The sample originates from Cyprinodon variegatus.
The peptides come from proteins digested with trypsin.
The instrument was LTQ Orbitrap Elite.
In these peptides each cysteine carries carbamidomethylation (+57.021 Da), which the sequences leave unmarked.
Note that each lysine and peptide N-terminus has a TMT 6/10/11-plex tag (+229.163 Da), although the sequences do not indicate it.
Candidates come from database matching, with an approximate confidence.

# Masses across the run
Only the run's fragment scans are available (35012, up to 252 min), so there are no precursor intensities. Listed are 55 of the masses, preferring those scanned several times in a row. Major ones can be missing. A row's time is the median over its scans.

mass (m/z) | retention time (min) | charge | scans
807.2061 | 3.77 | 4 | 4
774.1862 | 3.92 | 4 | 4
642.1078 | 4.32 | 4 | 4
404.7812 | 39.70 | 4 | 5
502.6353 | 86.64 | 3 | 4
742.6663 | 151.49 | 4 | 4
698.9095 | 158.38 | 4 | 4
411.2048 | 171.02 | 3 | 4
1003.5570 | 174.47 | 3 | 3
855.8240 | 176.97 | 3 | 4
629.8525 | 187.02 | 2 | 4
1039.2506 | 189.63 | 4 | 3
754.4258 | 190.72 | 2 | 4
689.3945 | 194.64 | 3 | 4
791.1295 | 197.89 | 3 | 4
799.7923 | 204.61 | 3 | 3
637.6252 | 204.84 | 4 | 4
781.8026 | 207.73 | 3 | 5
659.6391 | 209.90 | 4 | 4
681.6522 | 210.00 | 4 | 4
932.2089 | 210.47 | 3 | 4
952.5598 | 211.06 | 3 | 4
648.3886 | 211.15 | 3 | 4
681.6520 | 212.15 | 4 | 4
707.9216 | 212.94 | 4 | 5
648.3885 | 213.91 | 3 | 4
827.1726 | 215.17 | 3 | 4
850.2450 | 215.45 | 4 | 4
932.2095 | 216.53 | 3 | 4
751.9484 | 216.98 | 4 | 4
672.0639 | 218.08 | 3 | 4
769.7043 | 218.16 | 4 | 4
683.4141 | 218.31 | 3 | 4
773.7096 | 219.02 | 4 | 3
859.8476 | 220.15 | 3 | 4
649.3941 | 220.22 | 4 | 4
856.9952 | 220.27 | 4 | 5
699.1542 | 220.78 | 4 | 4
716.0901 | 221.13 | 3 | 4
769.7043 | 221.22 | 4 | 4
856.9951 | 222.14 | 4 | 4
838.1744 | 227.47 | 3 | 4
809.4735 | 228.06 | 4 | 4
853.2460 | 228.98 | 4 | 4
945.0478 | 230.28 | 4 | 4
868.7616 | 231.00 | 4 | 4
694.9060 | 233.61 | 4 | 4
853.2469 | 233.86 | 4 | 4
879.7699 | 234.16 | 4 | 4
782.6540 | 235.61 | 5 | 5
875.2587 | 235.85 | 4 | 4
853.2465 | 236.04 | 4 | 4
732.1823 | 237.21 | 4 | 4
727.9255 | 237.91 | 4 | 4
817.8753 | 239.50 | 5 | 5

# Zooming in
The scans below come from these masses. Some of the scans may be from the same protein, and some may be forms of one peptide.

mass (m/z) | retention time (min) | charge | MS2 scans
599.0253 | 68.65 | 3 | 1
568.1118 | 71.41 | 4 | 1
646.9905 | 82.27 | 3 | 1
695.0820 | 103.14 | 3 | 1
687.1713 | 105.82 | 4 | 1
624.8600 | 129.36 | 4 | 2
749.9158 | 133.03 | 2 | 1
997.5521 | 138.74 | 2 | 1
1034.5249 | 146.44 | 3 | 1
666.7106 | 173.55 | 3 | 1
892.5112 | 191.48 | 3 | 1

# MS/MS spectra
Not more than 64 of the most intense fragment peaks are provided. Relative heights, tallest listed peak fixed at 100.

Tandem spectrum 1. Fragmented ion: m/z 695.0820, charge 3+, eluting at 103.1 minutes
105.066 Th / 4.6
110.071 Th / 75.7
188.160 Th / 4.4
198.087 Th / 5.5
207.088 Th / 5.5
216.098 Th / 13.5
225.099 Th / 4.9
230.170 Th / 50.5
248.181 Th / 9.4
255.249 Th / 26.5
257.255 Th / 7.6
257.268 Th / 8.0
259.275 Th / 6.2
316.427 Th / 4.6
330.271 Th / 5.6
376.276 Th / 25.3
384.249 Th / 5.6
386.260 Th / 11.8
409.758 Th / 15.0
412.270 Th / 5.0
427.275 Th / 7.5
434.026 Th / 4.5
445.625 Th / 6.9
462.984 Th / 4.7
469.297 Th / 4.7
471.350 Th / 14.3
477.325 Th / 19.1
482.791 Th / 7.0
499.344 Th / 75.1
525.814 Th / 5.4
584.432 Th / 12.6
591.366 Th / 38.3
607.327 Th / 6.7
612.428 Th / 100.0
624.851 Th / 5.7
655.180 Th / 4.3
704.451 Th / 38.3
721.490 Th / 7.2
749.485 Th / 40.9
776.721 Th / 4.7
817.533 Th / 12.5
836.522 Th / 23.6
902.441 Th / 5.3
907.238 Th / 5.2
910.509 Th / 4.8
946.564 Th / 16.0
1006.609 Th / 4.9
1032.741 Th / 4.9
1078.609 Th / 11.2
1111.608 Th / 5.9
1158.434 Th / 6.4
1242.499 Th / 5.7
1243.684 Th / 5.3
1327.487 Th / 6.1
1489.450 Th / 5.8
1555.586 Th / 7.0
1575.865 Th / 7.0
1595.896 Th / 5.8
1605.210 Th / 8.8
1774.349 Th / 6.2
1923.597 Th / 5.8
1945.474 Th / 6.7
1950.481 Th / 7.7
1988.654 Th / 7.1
Matched peaks: y1+ +K = 376.276, y2+ +T = 477.325, y3+ +N = 591.366, y4+ +L = 704.451, y5+ +L = 817.533, b2+ +VG = 386.260, b3+ +L = 499.344, b4+ +L = 612.428, b5+ +H = 749.485, b6+ +S = 836.522, b7++ +Q = 482.791, b8+ +N = 1078.609, b6-H2O++ = 409.758, b7-H2O+ = 946.564, b10-H2O++ = 624.851, a3+ = 471.350, a4+ = 584.432, a5+ = 721.490, int. SQ-H2O = 198.087, int. HS-H2O = 207.088, int. SQ = 216.098, int. HS = 225.099, immonium H = 110.071, cleaved tag = 230.170
Peptide: VGLLHSQNTSLLNTK
Posterior probability: 99%
Alternatives: none

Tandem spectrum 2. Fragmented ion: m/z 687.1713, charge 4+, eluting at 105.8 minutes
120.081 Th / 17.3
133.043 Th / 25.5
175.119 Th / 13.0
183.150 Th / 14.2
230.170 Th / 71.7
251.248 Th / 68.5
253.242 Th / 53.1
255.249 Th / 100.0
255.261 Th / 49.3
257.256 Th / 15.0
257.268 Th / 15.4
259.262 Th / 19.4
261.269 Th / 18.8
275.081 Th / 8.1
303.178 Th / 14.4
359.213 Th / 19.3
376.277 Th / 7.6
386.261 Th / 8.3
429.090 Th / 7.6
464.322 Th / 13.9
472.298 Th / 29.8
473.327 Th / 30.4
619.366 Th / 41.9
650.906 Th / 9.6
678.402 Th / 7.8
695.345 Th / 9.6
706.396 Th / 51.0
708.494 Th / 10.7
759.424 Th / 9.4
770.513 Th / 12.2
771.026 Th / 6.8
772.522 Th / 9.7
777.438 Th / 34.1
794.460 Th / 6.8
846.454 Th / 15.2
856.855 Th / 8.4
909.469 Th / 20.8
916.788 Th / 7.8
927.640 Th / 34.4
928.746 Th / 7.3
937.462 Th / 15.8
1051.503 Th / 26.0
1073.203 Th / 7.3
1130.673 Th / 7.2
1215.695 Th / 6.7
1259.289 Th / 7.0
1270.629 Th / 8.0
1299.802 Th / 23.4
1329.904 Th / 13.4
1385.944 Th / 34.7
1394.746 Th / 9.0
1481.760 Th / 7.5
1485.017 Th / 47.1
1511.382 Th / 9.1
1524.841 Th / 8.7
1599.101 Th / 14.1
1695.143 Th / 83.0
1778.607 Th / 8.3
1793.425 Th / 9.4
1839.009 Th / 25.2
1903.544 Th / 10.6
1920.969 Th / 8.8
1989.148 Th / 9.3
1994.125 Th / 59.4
Matched peaks: y1+ +K = 376.277, y2+ +P = 473.327, y4+ +PK = 927.640, y4++ = 464.322, y6+ +TK = 1385.944, y7+ +V = 1485.017, y9+ +PI = 1695.143, b1+ +E = 359.213, b2+ +L = 472.298, b3+ +F = 619.366, b4+ +S = 706.396, b5+ +A = 777.438, b6+ +C = 937.462, b7+ +N = 1051.503, b5-H2O+ = 759.424, a4+ = 678.402, a6+ = 909.469, immonium F = 120.081, immonium C(cam) = 133.043, cleaved tag = 230.170
Peptide: ELFSACNPIVTKPKPK
Posterior probability: 99%
Alternatives: none

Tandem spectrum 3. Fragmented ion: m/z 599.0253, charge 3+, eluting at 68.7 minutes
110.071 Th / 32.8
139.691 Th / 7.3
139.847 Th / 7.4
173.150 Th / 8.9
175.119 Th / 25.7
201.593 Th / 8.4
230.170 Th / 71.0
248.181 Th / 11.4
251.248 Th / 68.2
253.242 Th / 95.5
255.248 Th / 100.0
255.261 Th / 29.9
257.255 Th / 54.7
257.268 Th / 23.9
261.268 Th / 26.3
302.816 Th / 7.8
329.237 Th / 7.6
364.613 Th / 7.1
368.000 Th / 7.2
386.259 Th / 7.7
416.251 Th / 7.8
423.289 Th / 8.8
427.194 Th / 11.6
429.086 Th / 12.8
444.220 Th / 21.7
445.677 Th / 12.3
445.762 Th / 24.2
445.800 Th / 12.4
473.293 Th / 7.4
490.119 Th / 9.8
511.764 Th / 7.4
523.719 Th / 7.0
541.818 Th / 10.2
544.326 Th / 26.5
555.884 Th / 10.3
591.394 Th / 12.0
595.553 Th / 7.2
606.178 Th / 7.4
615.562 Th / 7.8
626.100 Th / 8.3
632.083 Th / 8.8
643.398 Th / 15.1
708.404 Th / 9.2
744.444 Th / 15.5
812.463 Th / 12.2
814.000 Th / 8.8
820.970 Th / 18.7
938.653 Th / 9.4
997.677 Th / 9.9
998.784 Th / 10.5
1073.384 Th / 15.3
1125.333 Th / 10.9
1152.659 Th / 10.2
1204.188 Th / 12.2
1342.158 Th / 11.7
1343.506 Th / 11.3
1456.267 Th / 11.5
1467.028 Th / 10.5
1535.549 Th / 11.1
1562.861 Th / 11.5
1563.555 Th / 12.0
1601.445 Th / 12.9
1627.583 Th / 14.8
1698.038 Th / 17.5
Matched peaks: y1+ +R = 175.119, y4+ +PGD = 444.220, y8+ = 1152.659, b1+ +V = 329.237, b2+ +G = 386.259, b3+ +S = 473.293, b4+ +A = 544.326, b5+ +V = 643.398, b6+ +T = 744.444, y4-NH3+ = 427.194, immonium H = 110.071, cleaved tag = 230.170
Peptide: VGSAVTHLKPGDR
Posterior probability: 99%
Alternatives: none

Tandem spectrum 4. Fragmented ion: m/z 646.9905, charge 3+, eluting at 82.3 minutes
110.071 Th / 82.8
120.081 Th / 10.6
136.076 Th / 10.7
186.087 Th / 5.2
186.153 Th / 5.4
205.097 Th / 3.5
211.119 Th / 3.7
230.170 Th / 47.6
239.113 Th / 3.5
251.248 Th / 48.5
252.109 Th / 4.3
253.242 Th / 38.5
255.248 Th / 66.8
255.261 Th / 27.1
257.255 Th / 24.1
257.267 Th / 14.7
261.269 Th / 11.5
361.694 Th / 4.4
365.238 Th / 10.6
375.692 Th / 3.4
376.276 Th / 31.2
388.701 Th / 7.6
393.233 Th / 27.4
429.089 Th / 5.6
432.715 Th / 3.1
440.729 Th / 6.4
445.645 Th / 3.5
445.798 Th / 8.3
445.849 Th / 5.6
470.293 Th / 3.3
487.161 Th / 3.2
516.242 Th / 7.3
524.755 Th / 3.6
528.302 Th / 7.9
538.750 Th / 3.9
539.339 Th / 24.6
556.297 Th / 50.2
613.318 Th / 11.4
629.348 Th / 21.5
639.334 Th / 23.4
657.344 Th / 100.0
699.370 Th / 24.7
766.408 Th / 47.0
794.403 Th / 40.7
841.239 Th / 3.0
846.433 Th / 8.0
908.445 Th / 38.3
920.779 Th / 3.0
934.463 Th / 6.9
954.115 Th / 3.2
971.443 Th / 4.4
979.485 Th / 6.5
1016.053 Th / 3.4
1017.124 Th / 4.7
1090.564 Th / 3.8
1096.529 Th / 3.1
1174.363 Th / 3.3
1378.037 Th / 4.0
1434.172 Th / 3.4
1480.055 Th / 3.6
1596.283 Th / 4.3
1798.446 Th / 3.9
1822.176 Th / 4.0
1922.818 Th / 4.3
Matched peaks: y1+ +K = 376.276, y2+ +Y = 539.339, y3+ +C = 699.370, y4+ +F = 846.433, b1+ +Y = 393.233, b2+ +Y = 556.297, b3+ +T = 657.344, b4+ +H = 794.403, b5+ +N = 908.445, b6+ +A = 979.485, b3-H2O+ = 639.334, b4-H2O++ = 388.701, b7-NH3++ = 538.750, a1+ = 365.238, a2+ = 528.302, a3+ = 629.348, a4+ = 766.408, int. NA = 186.087, int. TH-CO = 211.119, int. TH = 239.113, int. HN = 252.109, immonium H = 110.071, immonium F = 120.081, immonium Y = 136.076, cleaved tag = 230.170
Peptide: YYTHNANFCYK
Posterior probability: 99%
Alternatives: none

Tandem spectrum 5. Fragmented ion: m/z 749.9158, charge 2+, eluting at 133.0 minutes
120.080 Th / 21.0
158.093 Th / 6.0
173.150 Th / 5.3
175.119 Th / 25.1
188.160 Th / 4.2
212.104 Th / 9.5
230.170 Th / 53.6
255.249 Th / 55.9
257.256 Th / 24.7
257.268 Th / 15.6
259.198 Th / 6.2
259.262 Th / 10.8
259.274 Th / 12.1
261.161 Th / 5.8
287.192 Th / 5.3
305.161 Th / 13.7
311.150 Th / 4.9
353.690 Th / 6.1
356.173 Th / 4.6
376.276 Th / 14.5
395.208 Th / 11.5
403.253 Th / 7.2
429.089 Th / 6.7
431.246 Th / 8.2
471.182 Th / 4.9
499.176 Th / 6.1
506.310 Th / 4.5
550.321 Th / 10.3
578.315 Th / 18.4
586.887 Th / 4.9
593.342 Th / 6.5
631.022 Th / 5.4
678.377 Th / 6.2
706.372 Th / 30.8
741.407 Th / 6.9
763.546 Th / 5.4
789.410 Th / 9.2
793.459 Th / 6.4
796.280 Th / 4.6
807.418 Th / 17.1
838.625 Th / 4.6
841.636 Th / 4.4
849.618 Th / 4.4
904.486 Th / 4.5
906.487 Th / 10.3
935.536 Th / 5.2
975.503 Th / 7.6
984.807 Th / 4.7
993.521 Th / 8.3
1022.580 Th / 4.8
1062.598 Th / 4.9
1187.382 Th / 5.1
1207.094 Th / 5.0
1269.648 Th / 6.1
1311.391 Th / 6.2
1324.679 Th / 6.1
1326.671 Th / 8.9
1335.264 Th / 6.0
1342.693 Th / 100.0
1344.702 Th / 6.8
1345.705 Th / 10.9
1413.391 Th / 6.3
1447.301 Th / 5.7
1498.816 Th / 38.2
Matched peaks: y1+ +R = 175.119, y4+ +ALF = 506.310, y5+ +S = 593.342, y7+ +TV = 793.459, b1+ +G = 287.192, b3+ +GS = 431.246, b4+ +F = 578.315, b5+ +Q = 706.372, b6+ +T = 807.418, b7+ +V = 906.487, b8+ +S = 993.521, y1-NH3+ = 158.093, y2-NH3+ = 305.161, y8-NH3+ = 904.486, b6-H2O+ = 789.410, b8-H2O+ = 975.503, a1+ = 259.198, a3+ = 403.253, a4+ = 550.321, a5+ = 678.377, precursor-NH3++ = 741.407, precursor+ = 1498.816, immonium F = 120.080, cleaved tag = 230.170
Peptide: GGSFQTVSALFR
Posterior probability: 99%
Alternatives: none

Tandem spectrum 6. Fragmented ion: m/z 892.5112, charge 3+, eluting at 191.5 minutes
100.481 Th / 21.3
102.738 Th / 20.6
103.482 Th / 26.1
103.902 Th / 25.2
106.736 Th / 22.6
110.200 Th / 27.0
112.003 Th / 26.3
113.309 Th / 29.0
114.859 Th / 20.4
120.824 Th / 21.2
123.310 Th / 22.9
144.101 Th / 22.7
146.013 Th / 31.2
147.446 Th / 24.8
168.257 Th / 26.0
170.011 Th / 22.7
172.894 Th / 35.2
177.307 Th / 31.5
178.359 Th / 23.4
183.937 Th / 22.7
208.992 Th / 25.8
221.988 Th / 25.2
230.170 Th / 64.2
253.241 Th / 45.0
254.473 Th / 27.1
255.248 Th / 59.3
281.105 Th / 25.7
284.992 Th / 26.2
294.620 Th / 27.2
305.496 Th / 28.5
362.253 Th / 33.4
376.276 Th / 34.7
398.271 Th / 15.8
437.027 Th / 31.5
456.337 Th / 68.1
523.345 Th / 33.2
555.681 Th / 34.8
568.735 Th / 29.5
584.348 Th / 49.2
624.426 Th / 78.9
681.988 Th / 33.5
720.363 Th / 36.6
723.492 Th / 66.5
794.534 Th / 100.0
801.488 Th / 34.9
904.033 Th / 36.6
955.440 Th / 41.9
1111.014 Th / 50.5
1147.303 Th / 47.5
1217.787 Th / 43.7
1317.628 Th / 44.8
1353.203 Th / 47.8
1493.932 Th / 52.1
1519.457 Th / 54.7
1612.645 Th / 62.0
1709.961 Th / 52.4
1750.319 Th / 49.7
Matched peaks: y1+ +K = 376.276, y2+ +F = 523.345, b2+ +II = 456.337, b4+ +PA = 624.426, b5+ +V = 723.492, b6+ +A = 794.534, cleaved tag = 230.170
Peptide: IIPAVASTNAVIAAACATEVFK
Posterior probability: 90%
Alternatives: none

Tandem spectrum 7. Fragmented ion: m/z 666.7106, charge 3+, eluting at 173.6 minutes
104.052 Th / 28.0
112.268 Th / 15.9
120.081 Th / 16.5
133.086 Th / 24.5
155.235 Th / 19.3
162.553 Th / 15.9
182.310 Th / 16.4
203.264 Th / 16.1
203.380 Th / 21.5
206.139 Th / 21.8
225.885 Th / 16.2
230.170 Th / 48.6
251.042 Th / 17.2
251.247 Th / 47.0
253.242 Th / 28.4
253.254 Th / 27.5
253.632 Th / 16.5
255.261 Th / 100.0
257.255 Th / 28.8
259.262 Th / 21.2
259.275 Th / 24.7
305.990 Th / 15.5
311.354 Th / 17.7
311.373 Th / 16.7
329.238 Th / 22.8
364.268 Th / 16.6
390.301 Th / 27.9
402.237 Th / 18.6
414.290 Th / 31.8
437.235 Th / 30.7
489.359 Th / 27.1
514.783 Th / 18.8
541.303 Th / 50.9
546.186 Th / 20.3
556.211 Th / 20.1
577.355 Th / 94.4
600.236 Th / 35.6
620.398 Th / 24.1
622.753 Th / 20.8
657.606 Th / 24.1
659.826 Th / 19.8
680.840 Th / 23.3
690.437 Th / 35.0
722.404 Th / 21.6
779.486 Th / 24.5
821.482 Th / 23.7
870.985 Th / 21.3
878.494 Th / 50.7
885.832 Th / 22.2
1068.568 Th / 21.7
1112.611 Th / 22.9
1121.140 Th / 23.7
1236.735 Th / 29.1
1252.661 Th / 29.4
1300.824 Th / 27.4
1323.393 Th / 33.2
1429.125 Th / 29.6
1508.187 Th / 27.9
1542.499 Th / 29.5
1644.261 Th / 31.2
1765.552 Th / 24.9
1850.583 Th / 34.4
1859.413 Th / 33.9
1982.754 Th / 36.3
Matched peaks: y2+ +LK = 489.359, y3+ +M = 620.398, b2+ +IA = 414.290, b3+ +Y = 577.355, b4+ +L = 690.437, b5+ +M = 821.482, b6+ +G = 878.494, immonium M = 104.052, cleaved tag = 230.170
Peptide: IAYLMGLNSADMLK
Posterior probability: 99%
Alternatives: none

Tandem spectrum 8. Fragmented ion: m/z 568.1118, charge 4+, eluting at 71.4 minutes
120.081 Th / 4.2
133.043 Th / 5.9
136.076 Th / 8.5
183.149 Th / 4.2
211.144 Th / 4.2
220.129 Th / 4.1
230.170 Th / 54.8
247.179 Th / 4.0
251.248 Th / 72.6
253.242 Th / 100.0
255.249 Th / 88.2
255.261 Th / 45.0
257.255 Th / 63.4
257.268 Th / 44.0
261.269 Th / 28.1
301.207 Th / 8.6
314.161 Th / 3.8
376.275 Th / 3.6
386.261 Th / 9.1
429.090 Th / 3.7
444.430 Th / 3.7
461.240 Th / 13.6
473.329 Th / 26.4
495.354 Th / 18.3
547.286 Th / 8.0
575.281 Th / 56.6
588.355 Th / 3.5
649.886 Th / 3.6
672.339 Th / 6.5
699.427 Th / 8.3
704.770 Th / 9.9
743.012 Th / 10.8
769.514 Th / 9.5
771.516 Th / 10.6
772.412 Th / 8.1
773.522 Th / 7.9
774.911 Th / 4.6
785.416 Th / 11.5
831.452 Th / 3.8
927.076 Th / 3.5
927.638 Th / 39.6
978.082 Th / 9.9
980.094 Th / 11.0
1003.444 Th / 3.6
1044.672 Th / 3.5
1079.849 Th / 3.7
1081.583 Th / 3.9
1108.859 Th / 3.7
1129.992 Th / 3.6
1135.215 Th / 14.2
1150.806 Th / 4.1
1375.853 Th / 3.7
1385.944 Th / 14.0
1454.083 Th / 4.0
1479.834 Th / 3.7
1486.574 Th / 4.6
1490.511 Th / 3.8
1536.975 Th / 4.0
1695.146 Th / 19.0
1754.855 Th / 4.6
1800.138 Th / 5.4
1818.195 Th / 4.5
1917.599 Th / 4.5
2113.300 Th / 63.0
Against scan 2, the neutral mass is about 476.24 Da lighter. The peaks in common include scan 2's y1+, y2+, y4+, y6+ and y9+. Shifted by that mass: that scan's b5+ to 301.207 (b1+ here).
Matched peaks: y1+ +K = 376.275, y2+ +P = 473.329, y4+ +PK = 927.638, y6+ +TK = 1385.944, y7++ +V = 743.012, y9+ +PI = 1695.146, b1+ +A = 301.207, b2+ +C = 461.240, b3+ +N = 575.281, b4+ +P = 672.339, b5+ +I = 785.416, a3+ = 547.286, precursor++ = 1135.215, immonium C(cam) = 133.043, cleaved tag = 230.170
Peptide: ACNPIVTKPKPK
Posterior probability: 99%
Alternatives: none

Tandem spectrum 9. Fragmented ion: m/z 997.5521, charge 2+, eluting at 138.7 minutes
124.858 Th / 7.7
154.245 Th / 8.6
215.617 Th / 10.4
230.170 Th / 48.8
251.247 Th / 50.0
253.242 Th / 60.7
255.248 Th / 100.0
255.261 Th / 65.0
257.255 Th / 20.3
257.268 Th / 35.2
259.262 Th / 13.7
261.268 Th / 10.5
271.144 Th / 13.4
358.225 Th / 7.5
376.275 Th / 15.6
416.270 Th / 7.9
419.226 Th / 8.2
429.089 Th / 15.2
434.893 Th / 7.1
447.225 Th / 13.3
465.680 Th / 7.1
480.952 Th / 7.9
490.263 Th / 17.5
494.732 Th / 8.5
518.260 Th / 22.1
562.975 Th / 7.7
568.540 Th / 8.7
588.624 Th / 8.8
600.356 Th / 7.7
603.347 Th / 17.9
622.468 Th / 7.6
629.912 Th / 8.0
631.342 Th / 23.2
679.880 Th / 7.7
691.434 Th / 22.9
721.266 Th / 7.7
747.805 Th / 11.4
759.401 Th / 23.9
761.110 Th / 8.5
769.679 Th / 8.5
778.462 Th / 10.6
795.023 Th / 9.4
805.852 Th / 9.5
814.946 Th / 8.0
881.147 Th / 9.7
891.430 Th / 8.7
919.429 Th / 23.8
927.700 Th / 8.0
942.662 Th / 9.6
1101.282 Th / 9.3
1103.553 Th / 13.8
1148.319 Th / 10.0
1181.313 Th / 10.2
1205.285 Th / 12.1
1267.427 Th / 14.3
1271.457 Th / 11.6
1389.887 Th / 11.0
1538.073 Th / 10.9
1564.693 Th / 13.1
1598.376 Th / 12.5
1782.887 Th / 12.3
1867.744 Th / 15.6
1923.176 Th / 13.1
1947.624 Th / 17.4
Matched peaks: y1+ +K = 376.275, y4+ +PAF = 691.434, y5+ +S = 778.462, b2+ +GC = 447.225, b3+ +A = 518.260, b4+ +L = 631.342, b5+ +Q = 759.401, b6+ +C = 919.429, b8+ +AI = 1103.553, a2+ = 419.226, a3+ = 490.263, a4+ = 603.347, cleaved tag = 230.170
Peptide: GCALQCAILSPAFK
Posterior probability: 99%
Alternatives: none

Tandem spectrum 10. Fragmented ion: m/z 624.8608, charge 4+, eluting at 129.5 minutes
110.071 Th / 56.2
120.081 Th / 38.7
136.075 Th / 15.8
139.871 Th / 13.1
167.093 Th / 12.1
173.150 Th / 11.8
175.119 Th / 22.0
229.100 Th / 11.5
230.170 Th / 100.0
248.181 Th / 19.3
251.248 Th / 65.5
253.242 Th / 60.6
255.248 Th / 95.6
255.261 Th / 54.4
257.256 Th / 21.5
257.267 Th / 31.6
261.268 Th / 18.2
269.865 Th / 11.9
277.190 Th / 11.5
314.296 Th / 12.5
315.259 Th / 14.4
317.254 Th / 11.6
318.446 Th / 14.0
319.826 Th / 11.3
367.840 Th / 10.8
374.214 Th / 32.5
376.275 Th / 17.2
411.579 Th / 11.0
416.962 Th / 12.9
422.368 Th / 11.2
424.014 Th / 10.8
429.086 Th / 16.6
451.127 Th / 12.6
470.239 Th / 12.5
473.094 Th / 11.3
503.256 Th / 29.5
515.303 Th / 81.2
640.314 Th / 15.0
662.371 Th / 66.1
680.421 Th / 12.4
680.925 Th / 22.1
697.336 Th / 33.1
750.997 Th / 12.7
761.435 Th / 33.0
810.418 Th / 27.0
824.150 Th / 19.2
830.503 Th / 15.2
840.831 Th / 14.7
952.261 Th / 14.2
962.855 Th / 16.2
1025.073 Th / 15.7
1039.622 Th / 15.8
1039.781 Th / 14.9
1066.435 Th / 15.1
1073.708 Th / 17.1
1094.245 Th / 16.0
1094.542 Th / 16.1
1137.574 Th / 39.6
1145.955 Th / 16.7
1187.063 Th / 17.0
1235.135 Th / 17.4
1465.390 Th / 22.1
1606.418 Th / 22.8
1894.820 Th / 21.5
Matched peaks: y1+ +R = 175.119, y4+ +AAG = 374.214, y5+ +E = 503.256, y6+ +H = 640.314, y7+ +G = 697.336, y8+ +L = 810.418, y11+ +PMV = 1137.574, b3+ +IGD = 515.303, b4+ +F = 662.371, b5+ +V = 761.435, b8++ +LQK = 680.421, a1+ = 315.259, immonium H = 110.071, immonium F = 120.081, cleaved tag = 230.170
Peptide: IGDFVLQKPMVLGHEAAGR
Posterior probability: 99%
Alternatives: none

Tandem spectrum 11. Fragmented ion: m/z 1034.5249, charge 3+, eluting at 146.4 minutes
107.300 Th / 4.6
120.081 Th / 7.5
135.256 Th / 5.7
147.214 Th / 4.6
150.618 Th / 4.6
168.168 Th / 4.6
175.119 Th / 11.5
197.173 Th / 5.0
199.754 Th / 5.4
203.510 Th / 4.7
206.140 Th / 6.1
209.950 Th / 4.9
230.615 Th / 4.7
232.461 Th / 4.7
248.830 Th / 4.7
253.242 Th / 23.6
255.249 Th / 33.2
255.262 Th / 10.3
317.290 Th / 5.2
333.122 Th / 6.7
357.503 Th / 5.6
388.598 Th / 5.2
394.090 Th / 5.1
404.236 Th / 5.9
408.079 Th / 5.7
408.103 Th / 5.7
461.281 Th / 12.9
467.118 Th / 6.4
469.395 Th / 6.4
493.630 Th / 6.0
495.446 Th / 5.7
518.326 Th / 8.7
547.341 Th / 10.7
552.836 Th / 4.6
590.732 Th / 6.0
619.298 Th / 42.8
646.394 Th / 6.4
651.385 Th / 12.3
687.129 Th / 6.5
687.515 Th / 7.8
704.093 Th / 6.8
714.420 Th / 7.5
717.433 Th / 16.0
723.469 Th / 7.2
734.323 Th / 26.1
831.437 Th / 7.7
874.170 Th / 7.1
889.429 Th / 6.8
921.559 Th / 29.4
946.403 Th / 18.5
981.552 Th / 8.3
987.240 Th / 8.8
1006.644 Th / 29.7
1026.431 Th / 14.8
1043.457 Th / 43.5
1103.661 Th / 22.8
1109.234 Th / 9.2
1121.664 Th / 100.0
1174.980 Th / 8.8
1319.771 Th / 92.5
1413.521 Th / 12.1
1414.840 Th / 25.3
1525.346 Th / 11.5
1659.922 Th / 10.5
Matched peaks: y1+ +R = 175.119, y5+ = 619.298, y6+ +D = 734.323, y8+ +PD = 946.403, y9+ +P = 1043.457, b4+ = 921.559, b4++ = 461.281, b6+ +LS = 1121.664, b8+ +PT = 1319.771, y9-NH3+ = 1026.431, b6-H2O+ = 1103.661, b8-H2O++ = 651.385, b9-H2O+ = 1414.840, int. CAT = 333.122, immonium F = 120.081
Peptide: GKYNLSPTIFFCATPPDDGNLCR
Posterior probability: 90%
Alternatives: none

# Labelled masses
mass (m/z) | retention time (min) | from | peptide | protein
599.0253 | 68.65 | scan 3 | VGSAVTHLKPGDR | Sorbitol dehydrogenase (A0A3Q2EBA6)
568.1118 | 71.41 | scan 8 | ACNPIVTKPKPK | Heat shock protein 4b (A0A3Q2DAN5)
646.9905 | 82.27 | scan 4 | YYTHNANFCYK | Sorbitol dehydrogenase (A0A3Q2EBA6)
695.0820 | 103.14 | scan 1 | VGLLHSQNTSLLNTK | Myosin heavy chain, fast skeletal muscle-like (A0A3Q2CWJ4)
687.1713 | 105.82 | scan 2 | ELFSACNPIVTKPKPK | Heat shock protein 4b (A0A3Q2DAN5)
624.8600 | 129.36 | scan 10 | IGDFVLQKPMVLGHEAAGR | Sorbitol dehydrogenase (A0A3Q2EBA6)
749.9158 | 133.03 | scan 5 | GGSFQTVSALFR | Myosin heavy chain, fast skeletal muscle-like (A0A3Q2CWJ4)
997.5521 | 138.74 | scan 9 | GCALQCAILSPAFK | Heat shock protein 4b (A0A3Q2DAN5)
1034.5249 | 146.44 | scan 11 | GKYNLSPTIFFCATPPDDGNLCR | Sorbitol dehydrogenase (A0A3Q2EBA6)
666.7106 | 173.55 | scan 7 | IAYLMGLNSADMLK | Myosin heavy chain, fast skeletal muscle-like (A0A3Q2CWJ4)
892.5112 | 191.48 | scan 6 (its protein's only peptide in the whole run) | IIPAVASTNAVIAAACATEVFK | NEDD8-activating enzyme E1 catalytic subunit (A0A3Q2CYW4) (rests on one peptide)

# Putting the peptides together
- Scans 1, 5 and 7: 3 peptides of Myosin heavy chain, fast skeletal muscle-like (A0A3Q2CWJ4). These scans cover residues 380-393, 636-647 and 1708-1722 of its 1927 residues.
- Scans 2, 8 and 9: 3 peptides of Heat shock protein 4b (A0A3Q2DAN5). These scans cover residues 375-388 and 778-793 of its 845 residues.
- Scans 3, 4, 10 and 11: 4 peptides of Sorbitol dehydrogenase (A0A3Q2EBA6). These scans cover residues 53-71, 75-87 and 105-138 of its 354 residues.